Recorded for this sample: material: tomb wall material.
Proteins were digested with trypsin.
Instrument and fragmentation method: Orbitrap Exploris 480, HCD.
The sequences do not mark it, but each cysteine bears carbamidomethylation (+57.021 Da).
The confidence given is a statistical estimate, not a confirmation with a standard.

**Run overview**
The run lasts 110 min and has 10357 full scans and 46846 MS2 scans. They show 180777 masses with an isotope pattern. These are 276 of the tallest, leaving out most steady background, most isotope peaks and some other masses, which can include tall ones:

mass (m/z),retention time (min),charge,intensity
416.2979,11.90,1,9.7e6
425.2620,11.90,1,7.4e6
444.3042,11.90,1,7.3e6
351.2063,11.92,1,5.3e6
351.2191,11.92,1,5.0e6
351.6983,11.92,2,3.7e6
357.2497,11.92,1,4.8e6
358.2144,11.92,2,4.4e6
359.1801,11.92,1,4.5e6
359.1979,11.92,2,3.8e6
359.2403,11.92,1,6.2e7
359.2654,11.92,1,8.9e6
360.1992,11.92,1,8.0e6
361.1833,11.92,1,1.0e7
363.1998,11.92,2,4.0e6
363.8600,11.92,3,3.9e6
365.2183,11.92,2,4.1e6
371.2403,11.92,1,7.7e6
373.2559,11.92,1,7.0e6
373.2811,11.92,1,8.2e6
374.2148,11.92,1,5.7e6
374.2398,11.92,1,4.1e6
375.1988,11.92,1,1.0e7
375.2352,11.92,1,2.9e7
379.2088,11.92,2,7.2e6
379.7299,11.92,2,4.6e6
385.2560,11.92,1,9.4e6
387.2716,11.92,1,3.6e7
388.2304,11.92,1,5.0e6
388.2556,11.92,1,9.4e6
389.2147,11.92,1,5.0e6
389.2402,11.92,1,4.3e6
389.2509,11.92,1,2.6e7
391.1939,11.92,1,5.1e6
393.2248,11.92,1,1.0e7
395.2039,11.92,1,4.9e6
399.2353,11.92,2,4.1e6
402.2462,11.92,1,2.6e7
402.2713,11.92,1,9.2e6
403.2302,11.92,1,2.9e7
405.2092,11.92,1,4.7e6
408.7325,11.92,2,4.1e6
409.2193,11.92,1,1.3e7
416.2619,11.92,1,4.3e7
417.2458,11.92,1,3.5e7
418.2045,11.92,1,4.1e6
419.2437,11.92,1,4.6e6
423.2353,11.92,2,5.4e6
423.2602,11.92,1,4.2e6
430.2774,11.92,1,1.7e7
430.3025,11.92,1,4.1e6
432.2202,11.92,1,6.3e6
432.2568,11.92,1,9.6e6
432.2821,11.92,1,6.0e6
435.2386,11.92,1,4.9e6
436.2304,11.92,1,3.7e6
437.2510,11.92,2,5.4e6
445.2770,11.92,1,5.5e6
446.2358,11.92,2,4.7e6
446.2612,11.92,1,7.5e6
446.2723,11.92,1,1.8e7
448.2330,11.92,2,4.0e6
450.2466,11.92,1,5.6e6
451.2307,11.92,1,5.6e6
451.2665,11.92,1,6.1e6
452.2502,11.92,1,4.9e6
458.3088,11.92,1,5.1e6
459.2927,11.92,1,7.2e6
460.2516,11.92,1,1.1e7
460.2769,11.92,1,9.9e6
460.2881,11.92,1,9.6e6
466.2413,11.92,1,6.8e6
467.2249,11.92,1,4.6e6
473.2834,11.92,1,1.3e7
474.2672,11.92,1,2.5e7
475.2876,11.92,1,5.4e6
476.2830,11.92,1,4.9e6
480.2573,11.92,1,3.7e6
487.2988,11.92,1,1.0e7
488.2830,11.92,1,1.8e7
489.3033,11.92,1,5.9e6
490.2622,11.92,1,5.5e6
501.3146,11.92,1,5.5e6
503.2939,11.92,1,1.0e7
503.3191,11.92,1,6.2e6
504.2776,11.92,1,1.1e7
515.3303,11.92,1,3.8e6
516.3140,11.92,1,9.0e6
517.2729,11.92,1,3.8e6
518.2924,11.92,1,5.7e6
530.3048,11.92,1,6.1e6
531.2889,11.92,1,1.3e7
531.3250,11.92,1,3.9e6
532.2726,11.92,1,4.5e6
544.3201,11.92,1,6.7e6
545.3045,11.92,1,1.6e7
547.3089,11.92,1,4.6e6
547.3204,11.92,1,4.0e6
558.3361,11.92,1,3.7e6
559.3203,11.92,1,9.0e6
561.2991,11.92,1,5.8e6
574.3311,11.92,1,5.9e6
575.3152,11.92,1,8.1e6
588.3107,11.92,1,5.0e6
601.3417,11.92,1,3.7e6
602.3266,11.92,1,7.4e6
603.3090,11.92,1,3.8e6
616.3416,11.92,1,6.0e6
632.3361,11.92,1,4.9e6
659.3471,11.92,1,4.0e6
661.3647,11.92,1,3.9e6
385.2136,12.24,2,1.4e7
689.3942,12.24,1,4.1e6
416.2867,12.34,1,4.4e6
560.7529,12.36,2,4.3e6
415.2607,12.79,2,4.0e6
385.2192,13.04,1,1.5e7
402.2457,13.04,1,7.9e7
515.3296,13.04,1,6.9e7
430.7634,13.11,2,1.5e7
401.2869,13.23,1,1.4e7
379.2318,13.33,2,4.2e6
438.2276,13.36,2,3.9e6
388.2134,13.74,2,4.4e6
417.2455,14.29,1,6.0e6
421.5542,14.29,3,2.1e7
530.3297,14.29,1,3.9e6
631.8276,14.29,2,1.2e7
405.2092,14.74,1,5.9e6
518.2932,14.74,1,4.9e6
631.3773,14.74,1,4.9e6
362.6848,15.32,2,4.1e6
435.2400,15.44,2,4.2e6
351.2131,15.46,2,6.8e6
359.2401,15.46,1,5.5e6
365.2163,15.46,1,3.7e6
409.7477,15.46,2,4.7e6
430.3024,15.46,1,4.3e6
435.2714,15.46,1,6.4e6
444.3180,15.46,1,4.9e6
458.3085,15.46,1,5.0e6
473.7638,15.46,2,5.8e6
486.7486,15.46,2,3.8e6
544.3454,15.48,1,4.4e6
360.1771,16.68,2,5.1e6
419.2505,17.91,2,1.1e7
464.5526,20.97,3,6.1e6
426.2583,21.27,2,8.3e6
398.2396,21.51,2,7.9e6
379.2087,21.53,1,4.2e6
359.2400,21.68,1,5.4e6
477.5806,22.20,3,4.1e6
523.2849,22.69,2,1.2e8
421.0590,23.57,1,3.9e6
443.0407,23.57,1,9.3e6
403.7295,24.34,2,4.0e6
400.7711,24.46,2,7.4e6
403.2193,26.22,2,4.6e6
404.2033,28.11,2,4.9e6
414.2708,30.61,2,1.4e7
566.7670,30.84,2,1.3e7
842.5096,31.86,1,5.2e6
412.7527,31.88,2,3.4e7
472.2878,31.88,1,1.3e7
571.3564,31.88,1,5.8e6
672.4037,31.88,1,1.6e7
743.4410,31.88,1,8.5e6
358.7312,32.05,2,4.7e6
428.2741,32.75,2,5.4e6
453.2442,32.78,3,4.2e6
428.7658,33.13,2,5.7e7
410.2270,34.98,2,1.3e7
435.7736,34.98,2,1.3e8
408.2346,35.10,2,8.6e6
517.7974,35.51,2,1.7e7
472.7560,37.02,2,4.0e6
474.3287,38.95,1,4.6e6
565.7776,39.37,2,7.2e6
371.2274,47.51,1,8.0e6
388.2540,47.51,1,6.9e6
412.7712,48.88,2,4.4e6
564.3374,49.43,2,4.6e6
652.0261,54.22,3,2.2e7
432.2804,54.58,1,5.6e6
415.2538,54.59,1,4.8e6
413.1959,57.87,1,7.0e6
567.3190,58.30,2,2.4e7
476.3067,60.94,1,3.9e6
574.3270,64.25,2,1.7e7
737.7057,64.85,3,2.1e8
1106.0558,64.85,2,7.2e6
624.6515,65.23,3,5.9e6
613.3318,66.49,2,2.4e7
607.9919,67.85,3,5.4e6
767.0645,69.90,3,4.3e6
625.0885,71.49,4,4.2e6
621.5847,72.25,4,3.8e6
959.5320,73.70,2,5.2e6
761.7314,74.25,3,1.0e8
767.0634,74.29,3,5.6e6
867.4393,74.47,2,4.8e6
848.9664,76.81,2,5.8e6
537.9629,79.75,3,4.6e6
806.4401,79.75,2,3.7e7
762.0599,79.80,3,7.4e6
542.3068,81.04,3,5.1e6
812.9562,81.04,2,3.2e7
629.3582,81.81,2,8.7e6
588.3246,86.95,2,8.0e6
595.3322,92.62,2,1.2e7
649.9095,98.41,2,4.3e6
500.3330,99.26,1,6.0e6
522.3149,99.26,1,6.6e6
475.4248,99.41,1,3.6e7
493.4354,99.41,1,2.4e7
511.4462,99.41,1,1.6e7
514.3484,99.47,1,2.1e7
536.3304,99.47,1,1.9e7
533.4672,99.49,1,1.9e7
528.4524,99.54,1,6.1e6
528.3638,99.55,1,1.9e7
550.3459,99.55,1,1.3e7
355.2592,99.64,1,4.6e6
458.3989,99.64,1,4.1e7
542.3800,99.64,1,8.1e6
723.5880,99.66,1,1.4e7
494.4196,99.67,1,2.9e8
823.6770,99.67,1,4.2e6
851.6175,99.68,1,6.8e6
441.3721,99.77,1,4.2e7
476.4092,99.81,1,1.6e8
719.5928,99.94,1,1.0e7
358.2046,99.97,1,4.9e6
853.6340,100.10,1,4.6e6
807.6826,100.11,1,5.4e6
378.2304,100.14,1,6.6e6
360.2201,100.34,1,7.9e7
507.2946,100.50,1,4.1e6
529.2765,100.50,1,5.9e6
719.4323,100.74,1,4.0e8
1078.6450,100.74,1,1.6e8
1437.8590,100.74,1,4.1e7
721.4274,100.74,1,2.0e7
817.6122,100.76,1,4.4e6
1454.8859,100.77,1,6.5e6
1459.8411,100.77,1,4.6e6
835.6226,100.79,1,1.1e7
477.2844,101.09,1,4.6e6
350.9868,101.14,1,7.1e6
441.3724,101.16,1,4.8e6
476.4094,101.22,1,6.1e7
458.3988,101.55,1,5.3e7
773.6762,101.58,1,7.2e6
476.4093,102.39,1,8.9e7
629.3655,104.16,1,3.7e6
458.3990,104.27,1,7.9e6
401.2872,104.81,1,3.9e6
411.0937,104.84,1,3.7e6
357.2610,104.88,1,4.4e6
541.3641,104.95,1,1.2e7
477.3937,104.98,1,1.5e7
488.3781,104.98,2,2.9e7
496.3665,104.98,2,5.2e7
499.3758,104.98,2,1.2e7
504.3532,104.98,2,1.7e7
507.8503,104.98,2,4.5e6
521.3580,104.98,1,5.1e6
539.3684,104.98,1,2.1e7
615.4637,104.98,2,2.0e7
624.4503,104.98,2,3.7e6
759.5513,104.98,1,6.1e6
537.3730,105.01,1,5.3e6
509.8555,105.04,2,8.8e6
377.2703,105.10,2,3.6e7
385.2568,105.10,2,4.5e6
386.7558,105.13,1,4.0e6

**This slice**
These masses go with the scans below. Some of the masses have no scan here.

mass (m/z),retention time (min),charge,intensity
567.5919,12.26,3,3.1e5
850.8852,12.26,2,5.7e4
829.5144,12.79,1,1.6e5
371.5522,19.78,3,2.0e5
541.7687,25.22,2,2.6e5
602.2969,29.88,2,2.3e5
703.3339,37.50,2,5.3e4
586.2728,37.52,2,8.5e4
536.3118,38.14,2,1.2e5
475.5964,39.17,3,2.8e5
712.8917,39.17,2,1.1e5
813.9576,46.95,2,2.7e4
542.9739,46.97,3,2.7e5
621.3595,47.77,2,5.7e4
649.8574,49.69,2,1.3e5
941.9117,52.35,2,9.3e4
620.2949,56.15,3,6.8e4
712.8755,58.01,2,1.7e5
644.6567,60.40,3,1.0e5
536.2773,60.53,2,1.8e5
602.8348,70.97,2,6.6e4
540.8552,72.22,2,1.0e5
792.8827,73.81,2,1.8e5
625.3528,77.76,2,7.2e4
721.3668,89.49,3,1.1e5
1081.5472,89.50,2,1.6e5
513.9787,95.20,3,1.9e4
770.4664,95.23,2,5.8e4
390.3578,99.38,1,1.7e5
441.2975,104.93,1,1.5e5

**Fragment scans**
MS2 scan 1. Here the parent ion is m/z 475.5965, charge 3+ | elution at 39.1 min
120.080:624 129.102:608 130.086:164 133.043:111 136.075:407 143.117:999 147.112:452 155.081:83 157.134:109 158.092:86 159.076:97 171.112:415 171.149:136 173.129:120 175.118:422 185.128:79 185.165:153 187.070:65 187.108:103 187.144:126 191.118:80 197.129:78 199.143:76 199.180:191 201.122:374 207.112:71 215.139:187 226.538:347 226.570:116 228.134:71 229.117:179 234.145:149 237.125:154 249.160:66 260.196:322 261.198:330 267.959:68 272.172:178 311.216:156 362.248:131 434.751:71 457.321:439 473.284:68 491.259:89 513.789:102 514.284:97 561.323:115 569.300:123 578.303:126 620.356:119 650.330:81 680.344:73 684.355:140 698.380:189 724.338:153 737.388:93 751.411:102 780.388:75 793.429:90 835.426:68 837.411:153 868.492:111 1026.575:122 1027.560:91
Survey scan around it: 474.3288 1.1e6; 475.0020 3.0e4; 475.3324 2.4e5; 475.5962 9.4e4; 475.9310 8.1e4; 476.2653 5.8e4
Marked peaks:
y1 +K: 147.112
y2 +S: 234.145
y5 +DVL: 561.323
y6 +H: 698.380
y8 +GI: 868.492
y8²⁺: 434.751
y10 +SA: 1026.575
y10²⁺: 513.789
y11²⁺ +E: 578.303
b2 +AV: 171.112
y1-H2O: 129.102
y1-NH3: 130.086
y4-NH3²⁺: 215.139
y11-H2O²⁺: 569.300
a2: 143.117
Likeliest peptide: AVVESAGIHDVLSK
Certainty: confident
Other possibilities: none close

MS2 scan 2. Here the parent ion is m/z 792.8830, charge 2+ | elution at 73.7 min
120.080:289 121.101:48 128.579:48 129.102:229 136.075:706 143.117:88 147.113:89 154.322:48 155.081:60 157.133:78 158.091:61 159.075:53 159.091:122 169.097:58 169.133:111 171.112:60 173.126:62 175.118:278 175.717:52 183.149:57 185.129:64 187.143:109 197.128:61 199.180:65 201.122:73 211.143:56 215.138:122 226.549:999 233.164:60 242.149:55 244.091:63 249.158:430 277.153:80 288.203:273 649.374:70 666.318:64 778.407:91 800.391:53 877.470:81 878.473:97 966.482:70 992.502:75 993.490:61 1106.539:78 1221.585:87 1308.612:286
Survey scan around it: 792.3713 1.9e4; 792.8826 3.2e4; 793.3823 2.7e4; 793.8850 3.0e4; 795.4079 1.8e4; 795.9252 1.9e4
Marked peaks:
y1 +R: 175.118
y2 +I: 288.203
y5 +VFD: 649.374
y6 +E: 778.407
y7 +V: 877.470
y8 +D: 992.502
y9 +N: 1106.539
y10 +D: 1221.585
y11 +S: 1308.612
b2 +YI: 277.153
y1-NH3: 158.091
a2: 249.158
int IS-CO: 173.126
int IS: 201.122
Imm-F: 120.080
Imm-Y: 136.075
Likeliest peptide: YISDNDVEVFDIR
Certainty: confident
Other possibilities: none close

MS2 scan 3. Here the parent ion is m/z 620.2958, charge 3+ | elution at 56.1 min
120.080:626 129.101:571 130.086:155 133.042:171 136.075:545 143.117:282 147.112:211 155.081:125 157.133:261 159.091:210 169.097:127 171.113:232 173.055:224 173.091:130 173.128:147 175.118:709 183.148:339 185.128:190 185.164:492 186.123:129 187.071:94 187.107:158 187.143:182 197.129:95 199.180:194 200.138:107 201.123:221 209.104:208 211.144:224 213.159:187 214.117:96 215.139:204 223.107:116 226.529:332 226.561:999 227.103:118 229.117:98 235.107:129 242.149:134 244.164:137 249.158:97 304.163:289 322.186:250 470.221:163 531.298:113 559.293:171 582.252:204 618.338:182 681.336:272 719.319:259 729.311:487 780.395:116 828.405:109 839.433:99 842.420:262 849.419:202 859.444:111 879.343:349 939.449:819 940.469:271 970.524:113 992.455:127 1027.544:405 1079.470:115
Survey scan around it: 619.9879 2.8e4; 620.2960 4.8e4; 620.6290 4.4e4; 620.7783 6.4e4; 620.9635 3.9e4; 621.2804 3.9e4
Marked peaks: nothing assigned
Likeliest peptide: no reliable match

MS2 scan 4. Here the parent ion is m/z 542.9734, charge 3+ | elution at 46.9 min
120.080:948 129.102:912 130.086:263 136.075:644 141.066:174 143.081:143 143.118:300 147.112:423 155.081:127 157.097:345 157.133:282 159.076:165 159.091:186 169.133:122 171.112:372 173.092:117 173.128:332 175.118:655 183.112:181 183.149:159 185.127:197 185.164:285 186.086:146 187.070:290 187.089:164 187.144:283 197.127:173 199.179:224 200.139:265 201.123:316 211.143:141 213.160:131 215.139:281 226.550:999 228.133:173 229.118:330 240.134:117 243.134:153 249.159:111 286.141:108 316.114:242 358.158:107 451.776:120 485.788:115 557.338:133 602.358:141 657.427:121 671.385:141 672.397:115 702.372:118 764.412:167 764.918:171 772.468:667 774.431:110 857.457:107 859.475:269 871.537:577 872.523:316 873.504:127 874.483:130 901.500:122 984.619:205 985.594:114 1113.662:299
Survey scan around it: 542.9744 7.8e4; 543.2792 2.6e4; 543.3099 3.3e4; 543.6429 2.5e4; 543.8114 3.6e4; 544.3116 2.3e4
Marked peaks:
y1 +K: 147.112
y5: 602.358
y7 +GI: 772.468
y8 +V: 871.537
y9 +I: 984.619
y10 +E: 1113.662
y10²⁺: 557.338
y12²⁺ +EV: 671.385
y14²⁺ +GE: 764.412
b2 +VG: 157.097
b3 +E: 286.141
y1-NH3: 130.086
a2: 129.102
int GEE: 316.114
int EEV: 358.158
y14²⁺ iso1: 764.918
Likeliest peptide: VGEEVEIVGIR(+14.02)PTSK
Certainty: probable
Other possibilities: none close

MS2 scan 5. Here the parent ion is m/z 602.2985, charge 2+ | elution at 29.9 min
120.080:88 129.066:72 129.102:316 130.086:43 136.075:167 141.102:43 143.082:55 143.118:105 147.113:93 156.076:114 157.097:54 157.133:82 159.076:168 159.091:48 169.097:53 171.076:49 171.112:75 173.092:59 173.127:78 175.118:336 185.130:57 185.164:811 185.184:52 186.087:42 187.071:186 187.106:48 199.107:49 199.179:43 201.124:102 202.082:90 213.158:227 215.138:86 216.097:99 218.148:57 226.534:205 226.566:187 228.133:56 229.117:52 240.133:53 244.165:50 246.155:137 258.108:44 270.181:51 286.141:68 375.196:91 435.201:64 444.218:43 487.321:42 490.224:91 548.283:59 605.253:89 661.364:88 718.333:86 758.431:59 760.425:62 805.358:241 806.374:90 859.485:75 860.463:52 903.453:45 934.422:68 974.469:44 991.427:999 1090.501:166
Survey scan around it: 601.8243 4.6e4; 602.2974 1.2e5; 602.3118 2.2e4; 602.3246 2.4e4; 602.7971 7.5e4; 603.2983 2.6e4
Marked peaks: nothing assigned
Likeliest peptide: no confident match

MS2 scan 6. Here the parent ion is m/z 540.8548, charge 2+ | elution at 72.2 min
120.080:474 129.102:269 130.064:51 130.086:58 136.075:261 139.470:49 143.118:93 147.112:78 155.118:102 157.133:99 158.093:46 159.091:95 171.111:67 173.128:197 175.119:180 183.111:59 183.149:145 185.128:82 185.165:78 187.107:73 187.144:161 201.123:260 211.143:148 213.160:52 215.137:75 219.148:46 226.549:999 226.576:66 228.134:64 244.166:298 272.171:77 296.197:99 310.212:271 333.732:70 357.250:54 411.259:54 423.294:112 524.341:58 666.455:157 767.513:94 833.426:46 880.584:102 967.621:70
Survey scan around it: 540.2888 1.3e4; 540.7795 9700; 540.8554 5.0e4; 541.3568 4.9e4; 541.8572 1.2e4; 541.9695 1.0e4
Marked peaks:
y1 +K: 147.112
y2 +P: 244.166
y3 +I: 357.250
y6 +PIV: 666.455
y6²⁺: 333.732
y7 +T: 767.513
y8 +L: 880.584
y9 +S: 967.621
b2 +LS: 201.123
y1-H2O: 129.102
y1-NH3: 130.086
b2-H2O: 183.111
b3-H2O: 296.197
a2: 173.128
int PIV: 310.212
int TPIV: 411.259
int PIVI: 423.294
Likeliest peptide: LSLTPIVIPK
Certainty: confident
Other possibilities: none close

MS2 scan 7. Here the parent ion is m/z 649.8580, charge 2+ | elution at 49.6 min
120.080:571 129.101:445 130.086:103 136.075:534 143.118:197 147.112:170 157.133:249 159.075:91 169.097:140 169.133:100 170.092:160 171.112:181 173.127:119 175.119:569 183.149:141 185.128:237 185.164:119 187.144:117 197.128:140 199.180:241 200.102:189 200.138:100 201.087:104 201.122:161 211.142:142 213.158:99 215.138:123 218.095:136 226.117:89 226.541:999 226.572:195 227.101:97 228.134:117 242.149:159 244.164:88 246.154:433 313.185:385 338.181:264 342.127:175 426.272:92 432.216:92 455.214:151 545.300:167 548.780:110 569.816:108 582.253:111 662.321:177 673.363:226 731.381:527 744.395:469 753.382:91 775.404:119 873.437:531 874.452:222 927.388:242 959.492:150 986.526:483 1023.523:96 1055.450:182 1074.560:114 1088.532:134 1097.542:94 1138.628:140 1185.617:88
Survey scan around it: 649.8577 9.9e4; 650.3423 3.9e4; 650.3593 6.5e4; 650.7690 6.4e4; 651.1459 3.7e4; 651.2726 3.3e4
Marked peaks:
y1 +R: 175.119
y2 +A: 246.154
y4 +AD: 432.216
y5 +L: 545.300
y6 +Q: 673.363
y7 +A: 744.395
y8 +E: 873.437
y9 +L: 986.526
y11 +AQ: 1185.617
b2 +LA: 185.128
b3 +Q: 313.185
b4 +L: 426.272
y10-NH3: 1097.542
y10-H2O²⁺: 548.780
a2: 157.133
Likeliest peptide: LAQLEAQLADAR
Certainty: confident
Other possibilities: none close

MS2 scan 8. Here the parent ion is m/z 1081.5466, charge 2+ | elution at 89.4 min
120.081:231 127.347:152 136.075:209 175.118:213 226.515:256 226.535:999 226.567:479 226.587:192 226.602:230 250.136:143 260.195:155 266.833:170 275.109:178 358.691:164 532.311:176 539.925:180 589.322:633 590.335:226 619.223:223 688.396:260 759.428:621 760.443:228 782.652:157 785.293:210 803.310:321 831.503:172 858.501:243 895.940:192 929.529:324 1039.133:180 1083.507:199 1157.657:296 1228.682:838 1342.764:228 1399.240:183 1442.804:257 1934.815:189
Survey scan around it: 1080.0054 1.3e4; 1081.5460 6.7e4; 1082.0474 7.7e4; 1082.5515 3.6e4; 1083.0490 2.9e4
Marked peaks:
y2 +IK: 260.195
y5 +SGQ: 532.311
y6 +G: 589.322
y7 +V: 688.396
y8 +A: 759.428
y9 +V: 858.501
y10 +A: 929.529
y12 +DL: 1157.657
y13 +A: 1228.682
y15 +TI: 1442.804
b6: 619.223
b8-H2O: 803.310
Likeliest peptide: SGETEDTTIADLAVAVGSGQIK
Certainty: confident
Other possibilities: none close

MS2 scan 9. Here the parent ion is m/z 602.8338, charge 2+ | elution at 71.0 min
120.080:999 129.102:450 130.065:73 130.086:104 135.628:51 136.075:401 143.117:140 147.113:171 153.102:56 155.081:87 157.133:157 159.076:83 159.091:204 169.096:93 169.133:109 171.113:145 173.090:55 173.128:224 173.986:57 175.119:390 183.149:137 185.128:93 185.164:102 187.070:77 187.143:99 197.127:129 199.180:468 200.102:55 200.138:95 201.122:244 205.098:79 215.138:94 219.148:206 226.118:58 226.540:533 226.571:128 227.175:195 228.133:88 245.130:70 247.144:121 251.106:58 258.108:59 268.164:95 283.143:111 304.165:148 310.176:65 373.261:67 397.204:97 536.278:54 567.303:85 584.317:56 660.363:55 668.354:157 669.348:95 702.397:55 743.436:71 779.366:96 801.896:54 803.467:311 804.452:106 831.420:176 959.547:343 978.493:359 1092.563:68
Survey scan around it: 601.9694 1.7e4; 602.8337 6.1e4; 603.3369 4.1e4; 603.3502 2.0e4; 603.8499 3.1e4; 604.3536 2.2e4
Marked peaks:
y1 +K: 147.113
y2 +Y: 310.176
y3 +S: 397.204
y5 +GI: 567.303
y6 +T: 668.354
y7 +Y: 831.420
y8 +F: 978.493
b2 +IL: 227.175
y1-H2O: 129.102
y1-NH3: 130.086
a2: 199.180
Imm-F: 120.080
Imm-Y: 136.075
Likeliest peptide: ILFYTGISYK
Certainty: confident
Other possibilities: none close

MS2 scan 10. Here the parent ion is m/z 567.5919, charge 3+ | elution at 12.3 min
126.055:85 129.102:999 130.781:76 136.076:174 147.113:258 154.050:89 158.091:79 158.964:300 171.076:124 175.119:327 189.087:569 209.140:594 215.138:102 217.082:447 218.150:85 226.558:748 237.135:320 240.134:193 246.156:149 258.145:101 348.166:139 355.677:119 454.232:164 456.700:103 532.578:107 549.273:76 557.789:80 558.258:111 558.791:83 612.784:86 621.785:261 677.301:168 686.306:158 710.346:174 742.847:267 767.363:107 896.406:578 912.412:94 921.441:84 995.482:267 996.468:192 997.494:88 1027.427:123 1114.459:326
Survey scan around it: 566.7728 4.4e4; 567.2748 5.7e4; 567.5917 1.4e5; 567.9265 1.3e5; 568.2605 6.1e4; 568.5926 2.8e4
Marked peaks:
y1 +K: 147.113
y5: 710.346
y5²⁺: 355.677
y7 +SD: 912.412
y8 +D: 1027.427
y9 +S: 1114.459
y10²⁺ +K: 621.785
y11²⁺ +E: 686.306
y12²⁺ +I: 742.847
b2 +SE: 217.082
y1-H2O: 129.102
y2-H2O: 258.145
y10-H2O²⁺: 612.784
y11-H2O²⁺: 677.301
a2: 189.087
Imm-Y: 136.076
Likeliest peptide: SEIEKSDSDYDREK
Certainty: confident
Other possibilities: none close

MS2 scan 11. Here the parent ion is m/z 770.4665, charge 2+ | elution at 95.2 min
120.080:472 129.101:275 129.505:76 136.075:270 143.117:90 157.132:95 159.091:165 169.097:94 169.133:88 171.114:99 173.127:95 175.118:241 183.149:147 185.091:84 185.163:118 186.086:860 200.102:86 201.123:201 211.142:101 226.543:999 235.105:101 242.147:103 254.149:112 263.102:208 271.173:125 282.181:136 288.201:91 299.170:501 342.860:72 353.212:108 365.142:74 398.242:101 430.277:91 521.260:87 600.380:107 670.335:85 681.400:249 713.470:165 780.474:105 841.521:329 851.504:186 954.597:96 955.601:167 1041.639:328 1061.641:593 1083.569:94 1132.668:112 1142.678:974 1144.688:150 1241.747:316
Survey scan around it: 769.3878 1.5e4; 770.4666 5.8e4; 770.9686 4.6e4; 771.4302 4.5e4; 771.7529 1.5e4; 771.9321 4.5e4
Marked peaks:
y1 +R: 175.118
y4 +LAA: 430.277
y6 +AV: 600.380
y7 +L: 713.470
y8 +Q: 841.521
y9 +L: 954.597
y10 +S: 1041.639
y11 +T: 1142.678
y12 +V: 1241.747
b2 +AN: 186.086
b3 +L: 299.170
b4 +V: 398.242
b7-H2O: 681.400
a3: 271.173
int AV-CO: 143.117
int AV: 171.114
int VT-CO: 173.127
int VT: 201.123
int LQ: 242.147
Likeliest peptide: ANLVTSLQLAVLAAR
Certainty: confident
Other possibilities: none close

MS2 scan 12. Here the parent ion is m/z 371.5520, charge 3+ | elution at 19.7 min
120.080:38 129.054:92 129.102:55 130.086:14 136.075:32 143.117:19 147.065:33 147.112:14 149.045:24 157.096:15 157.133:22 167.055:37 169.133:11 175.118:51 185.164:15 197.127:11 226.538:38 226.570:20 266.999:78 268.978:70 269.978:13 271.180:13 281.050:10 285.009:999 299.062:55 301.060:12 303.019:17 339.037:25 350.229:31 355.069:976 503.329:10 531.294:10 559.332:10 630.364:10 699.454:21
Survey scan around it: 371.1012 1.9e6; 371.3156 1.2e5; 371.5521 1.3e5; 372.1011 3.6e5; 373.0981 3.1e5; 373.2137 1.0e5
Marked peaks:
y1 +R: 175.118
y4 +KVT: 503.329
y6 +PV: 699.454
y6²⁺: 350.229
Likeliest peptide: AGVADPVKVTR
Certainty: possible
Other possibilities: none close

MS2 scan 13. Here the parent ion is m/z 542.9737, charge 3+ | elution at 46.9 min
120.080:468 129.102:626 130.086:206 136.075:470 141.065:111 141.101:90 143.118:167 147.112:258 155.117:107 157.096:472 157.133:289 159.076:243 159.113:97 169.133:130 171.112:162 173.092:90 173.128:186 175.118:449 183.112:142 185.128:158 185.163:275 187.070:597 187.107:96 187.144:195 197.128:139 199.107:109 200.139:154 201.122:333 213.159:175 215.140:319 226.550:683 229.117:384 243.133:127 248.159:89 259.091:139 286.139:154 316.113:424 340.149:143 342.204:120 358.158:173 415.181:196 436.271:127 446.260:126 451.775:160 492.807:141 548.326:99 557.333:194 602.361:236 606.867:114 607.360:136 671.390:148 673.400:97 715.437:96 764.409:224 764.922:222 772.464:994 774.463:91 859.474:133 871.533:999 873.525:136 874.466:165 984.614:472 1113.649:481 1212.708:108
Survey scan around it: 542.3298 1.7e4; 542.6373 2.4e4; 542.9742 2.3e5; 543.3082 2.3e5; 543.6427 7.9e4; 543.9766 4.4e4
Same neutral mass and time as scan 4, whose y5, y7, y8, y9, y10, y10²⁺, y12²⁺ and y14²⁺ are here too. So it is probably the same peptide, although on its own this scan gives no match.
Marked peaks: nothing assigned
Likeliest peptide: no confident match

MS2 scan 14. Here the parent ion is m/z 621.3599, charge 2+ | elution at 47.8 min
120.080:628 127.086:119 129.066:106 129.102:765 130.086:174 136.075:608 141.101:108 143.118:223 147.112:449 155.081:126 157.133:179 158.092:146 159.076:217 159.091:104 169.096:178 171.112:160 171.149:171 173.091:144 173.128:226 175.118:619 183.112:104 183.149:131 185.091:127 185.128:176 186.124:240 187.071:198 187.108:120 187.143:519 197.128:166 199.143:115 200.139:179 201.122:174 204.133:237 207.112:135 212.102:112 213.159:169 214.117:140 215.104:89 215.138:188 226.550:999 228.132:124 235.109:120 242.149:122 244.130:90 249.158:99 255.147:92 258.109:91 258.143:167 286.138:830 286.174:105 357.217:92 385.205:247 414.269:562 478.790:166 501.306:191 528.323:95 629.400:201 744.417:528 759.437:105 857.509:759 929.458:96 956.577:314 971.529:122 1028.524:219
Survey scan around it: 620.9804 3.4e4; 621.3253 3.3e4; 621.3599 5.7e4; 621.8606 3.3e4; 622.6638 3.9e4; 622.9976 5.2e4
Marked peaks:
y1 +K: 147.112
y2 +G: 204.133
y4 +PL: 414.269
y5 +S: 501.306
y6 +K: 629.400
y7 +D: 744.417
y8 +L: 857.509
y9 +V: 956.577
y9²⁺: 478.790
y10²⁺ +V: 528.323
b2 +AD: 187.071
b3 +V: 286.138
b4 +V: 385.205
y1-H2O: 129.102
y1-NH3: 130.086
y2-H2O: 186.124
y2-NH3: 187.108
a2: 159.076
a3: 258.143
Likeliest peptide: ADVVLDKSPLGK
Certainty: confident
Other possibilities: none close

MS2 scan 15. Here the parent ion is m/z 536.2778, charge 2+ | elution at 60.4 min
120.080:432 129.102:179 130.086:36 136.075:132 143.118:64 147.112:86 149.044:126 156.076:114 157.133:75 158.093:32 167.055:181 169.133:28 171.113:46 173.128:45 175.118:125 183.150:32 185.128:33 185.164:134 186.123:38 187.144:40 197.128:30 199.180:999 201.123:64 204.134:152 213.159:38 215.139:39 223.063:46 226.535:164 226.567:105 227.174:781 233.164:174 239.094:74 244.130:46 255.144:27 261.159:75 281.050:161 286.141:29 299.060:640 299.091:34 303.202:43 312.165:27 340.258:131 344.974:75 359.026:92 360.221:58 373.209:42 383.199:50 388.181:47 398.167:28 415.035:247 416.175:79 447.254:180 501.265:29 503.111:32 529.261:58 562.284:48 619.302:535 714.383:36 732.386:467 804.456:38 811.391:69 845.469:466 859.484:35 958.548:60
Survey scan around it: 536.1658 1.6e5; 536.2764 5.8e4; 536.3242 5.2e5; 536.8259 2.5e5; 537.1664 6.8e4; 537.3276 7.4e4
Marked peaks:
y1 +H: 156.076
y2 +V: 255.144
y3 +G: 312.165
y4 +A: 383.199
y8: 811.391
b2 +FL: 261.159
a2: 233.164
Imm-F: 120.080
Likeliest peptide: FLADLEAGVH
Certainty: probable
Other possibilities: none close

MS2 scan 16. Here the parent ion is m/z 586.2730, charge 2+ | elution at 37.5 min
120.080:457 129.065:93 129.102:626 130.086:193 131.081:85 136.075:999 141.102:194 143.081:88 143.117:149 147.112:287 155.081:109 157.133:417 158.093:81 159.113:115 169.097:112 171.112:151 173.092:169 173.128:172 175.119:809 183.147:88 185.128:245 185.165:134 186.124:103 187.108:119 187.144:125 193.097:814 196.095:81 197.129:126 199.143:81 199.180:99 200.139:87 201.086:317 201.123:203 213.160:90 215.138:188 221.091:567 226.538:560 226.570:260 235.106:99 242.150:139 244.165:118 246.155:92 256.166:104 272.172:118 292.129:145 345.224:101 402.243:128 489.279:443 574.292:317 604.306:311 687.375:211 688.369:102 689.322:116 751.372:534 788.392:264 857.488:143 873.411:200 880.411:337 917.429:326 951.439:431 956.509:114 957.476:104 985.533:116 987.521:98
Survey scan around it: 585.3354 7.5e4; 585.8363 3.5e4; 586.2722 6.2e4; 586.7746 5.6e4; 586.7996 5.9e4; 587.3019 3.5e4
Marked peaks:
y1 +R: 175.119
y2 +A: 246.155
y3 +V: 345.224
y4 +G: 402.243
y5 +S: 489.279
y6 +D: 604.306
y7 +F: 751.372
y8 +E: 880.411
y9 +A: 951.439
b2 +GY: 221.091
b3 +A: 292.129
y1-NH3: 158.093
a2: 193.097
int VA-CO: 143.117
int VA: 171.112
int AE-CO: 173.092
int AE: 201.086
int YA: 235.106
Imm-F: 120.080
Imm-Y: 136.075
Likeliest peptide: GYAEFDSGVAR
Certainty: confident
Other possibilities: none close

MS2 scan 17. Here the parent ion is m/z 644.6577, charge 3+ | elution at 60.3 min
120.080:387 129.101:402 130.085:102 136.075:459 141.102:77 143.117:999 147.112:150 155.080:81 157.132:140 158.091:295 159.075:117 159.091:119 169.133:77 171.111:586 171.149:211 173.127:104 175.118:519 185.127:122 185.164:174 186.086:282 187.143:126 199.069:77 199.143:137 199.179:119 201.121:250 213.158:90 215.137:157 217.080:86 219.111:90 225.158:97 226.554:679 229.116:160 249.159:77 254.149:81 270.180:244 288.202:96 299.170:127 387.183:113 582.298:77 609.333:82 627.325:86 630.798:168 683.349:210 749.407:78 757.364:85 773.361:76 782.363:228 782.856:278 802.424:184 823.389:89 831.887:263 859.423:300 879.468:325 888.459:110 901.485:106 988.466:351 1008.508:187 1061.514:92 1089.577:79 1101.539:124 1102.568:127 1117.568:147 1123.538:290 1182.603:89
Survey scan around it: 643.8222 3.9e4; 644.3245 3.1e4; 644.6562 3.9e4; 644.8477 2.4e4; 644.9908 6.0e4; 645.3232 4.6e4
Marked peaks:
y1 +R: 175.118
y2 +L: 288.202
y4 +MY: 582.298
y5 +T: 683.349
y7 +PV: 879.468
y8 +E: 1008.508
y9 +D: 1123.538
y10²⁺ +H: 630.798
y13²⁺ +SSE: 782.363
y14²⁺ +V: 831.887
b2 +GL: 171.111
b3 +V: 270.180
y1-NH3: 158.091
a2: 143.117
int VV-CO: 171.149
int VT-CO: 173.127
int LV-CO: 185.164
int SE-H2O: 199.069
int VV: 199.143
int VT: 201.121
int LV: 213.158
int SE: 217.080
Imm-Y: 136.075
Likeliest peptide: GLVVSSEHDEPVTMYLR
Certainty: confident
Other possibilities: none close

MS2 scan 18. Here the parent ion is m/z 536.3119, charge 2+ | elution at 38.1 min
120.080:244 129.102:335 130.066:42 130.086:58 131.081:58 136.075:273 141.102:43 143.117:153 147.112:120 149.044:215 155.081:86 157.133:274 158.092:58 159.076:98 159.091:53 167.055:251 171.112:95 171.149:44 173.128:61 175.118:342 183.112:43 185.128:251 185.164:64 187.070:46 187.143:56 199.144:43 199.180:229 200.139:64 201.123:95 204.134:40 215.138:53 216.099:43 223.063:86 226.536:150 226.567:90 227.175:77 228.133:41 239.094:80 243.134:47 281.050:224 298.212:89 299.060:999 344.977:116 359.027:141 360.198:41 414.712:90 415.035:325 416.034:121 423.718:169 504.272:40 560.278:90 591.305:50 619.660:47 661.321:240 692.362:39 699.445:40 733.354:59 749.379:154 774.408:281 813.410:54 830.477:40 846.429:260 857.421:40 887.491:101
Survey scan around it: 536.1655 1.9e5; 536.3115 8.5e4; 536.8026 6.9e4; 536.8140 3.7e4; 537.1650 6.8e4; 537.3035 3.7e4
Marked peaks:
y1 +R: 175.118
y3 +GQ: 360.198
y5 +AE: 560.278
y6 +T: 661.321
y7 +L: 774.408
y8 +I: 887.491
b2 +AI: 185.128
b3 +I: 298.212
y1-NH3: 158.092
a2: 157.133
Likeliest peptide: AIILTAEGQR
Certainty: confident
Other possibilities: none close

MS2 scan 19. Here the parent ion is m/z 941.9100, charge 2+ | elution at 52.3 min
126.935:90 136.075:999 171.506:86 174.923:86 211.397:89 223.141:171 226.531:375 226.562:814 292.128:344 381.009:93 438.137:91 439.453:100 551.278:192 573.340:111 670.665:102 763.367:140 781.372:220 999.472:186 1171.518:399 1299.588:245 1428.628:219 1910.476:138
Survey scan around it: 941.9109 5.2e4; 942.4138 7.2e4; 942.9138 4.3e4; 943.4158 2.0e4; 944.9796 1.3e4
Marked peaks:
y5: 551.278
y7 +TE: 781.372
y9 +FA: 999.472
y11 +GD: 1171.518
y12 +Q: 1299.588
y13 +E: 1428.628
b3 +AGY: 292.128
y7-H2O: 763.367
Imm-Y: 136.075
Likeliest peptide: AGYYEQGDFATEYGSPK
Certainty: probable
Other possibilities: none close

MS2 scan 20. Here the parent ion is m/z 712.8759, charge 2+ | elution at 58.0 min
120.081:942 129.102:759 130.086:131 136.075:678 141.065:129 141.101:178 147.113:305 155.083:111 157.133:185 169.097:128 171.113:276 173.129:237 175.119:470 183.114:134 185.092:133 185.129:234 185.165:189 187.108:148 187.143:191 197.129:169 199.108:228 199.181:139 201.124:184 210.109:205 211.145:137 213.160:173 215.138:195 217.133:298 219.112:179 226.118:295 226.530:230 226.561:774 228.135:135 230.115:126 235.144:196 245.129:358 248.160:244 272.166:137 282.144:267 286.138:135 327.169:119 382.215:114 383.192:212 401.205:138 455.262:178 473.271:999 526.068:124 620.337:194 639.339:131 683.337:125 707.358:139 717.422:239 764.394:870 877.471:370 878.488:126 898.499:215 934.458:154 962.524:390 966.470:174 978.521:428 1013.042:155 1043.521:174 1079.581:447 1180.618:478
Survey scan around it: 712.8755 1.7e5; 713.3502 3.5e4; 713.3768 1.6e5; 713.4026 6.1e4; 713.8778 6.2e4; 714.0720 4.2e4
Marked peaks:
y1 +K: 147.113
y2 +T: 248.160
y4 +PQ: 473.271
y5 +F: 620.337
y6 +S: 707.358
y7 +G: 764.394
y8 +I: 877.471
y9 +T: 978.521
y10 +T: 1079.581
y11 +T: 1180.618
y12²⁺ +P: 639.339
b2 +FP: 245.129
y1-H2O: 129.102
y1-NH3: 130.086
y4-H2O: 455.262
b9-H2O: 934.458
a2: 217.133
int PTTT: 401.205
Imm-F: 120.081
Likeliest peptide: FPTTTIGSFPQTK
Certainty: confident
Other possibilities: none close

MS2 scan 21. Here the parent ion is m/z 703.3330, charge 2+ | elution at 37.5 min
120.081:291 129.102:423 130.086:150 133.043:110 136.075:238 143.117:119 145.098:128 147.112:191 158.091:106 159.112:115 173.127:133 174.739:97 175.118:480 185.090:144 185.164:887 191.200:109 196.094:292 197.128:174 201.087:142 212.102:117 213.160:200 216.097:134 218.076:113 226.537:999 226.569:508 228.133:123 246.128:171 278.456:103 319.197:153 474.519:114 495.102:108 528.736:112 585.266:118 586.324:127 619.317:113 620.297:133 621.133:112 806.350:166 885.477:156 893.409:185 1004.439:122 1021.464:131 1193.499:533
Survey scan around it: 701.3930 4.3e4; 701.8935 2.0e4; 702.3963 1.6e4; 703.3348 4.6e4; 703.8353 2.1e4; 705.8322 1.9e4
Marked peaks:
y1 +K: 147.112
y3 +AT: 319.197
y5 +WD: 620.297
y8 +SGE: 893.409
y9 +Q: 1021.464
y11 +GD: 1193.499
b2 +LV: 213.160
y1-H2O: 129.102
y1-NH3: 130.086
y9-NH3: 1004.439
a2: 185.164
Likeliest peptide: LVGDQSGEWDATK
Certainty: probable
Other possibilities: none close

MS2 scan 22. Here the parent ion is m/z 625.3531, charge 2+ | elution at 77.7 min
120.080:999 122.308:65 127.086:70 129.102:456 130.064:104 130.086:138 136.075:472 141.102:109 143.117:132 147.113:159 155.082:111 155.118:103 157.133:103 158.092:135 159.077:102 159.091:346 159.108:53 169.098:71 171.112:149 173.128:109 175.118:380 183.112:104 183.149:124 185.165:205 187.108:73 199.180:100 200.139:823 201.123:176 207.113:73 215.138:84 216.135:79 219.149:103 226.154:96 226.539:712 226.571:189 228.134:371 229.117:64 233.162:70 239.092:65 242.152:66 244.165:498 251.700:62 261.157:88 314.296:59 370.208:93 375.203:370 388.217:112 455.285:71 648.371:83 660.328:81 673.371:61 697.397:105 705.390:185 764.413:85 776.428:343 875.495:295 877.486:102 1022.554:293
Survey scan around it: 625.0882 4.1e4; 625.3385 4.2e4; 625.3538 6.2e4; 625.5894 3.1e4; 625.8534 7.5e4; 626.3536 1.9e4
Marked peaks:
y1 +K: 147.113
y2 +P: 244.165
y4 +GS: 388.217
y6 +FI: 648.371
y7 +G: 705.390
y8 +A: 776.428
y9 +V: 875.495
y10 +F: 1022.554
b2 +NL: 228.134
b3 +F: 375.203
y1-H2O: 129.102
y1-NH3: 130.086
y2-H2O: 226.154
y4-H2O: 370.208
a2: 200.139
int VA-CO: 143.117
int VA: 171.112
int LF-CO: 233.162
int LF: 261.157
Imm-F: 120.080
Likeliest peptide: NLFVAGFIGSPK
Certainty: confident
Other possibilities: none close

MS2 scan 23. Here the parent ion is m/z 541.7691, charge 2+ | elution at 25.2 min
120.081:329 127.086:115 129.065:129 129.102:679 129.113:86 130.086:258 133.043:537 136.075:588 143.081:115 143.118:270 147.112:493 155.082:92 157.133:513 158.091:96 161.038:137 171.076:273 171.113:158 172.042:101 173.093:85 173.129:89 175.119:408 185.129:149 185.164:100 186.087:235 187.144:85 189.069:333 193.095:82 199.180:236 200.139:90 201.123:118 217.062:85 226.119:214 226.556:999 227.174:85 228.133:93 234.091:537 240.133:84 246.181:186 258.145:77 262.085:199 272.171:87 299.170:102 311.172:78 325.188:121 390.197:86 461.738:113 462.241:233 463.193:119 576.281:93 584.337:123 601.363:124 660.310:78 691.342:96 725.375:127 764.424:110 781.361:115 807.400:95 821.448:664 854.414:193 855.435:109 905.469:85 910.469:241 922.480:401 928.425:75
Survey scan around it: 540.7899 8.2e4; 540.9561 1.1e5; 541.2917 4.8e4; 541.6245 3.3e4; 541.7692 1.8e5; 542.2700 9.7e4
Marked peaks:
y1 +K: 147.112
y2 +V: 246.181
y5 +QNI: 601.363
y6 +Y: 764.424
y7 +G: 821.448
b2 +CT: 262.085
y1-H2O: 129.102
y1-NH3: 130.086
y5-NH3: 584.337
y8-NH3: 905.469
a1: 133.043
a2: 234.091
int GYQN: 463.193
Imm-Y: 136.075
Likeliest peptide: CTGYQNIVK
Certainty: confident
Other possibilities: none close

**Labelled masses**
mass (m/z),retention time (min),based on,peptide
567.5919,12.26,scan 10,SEIEKSDSDYDREK
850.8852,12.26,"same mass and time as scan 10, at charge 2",SEIEKSDSDYDREK
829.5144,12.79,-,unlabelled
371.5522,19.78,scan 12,AGVADPVKVTR (only a guess)
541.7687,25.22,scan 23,CTGYQNIVK
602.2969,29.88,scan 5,unlabelled
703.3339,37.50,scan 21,LVGDQSGEWDATK
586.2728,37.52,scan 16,GYAEFDSGVAR
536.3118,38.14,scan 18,AIILTAEGQR
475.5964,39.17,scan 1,AVVESAGIHDVLSK
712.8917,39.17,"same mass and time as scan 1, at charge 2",AVVESAGIHDVLSK
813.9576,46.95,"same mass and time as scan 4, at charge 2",VGEEVEIVGIR(+14.02)PTSK
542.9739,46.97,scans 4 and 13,VGEEVEIVGIR(+14.02)PTSK
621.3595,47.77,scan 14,ADVVLDKSPLGK
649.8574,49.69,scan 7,LAQLEAQLADAR
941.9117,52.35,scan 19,AGYYEQGDFATEYGSPK
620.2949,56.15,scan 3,unlabelled
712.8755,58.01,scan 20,FPTTTIGSFPQTK
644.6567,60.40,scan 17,GLVVSSEHDEPVTMYLR
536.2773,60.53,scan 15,FLADLEAGVH
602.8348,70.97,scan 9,ILFYTGISYK
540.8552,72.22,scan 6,LSLTPIVIPK
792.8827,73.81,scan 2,YISDNDVEVFDIR
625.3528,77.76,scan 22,NLFVAGFIGSPK
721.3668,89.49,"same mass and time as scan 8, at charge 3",SGETEDTTIADLAVAVGSGQIK
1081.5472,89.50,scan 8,SGETEDTTIADLAVAVGSGQIK
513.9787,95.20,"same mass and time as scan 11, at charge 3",ANLVTSLQLAVLAAR
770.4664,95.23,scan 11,ANLVTSLQLAVLAAR
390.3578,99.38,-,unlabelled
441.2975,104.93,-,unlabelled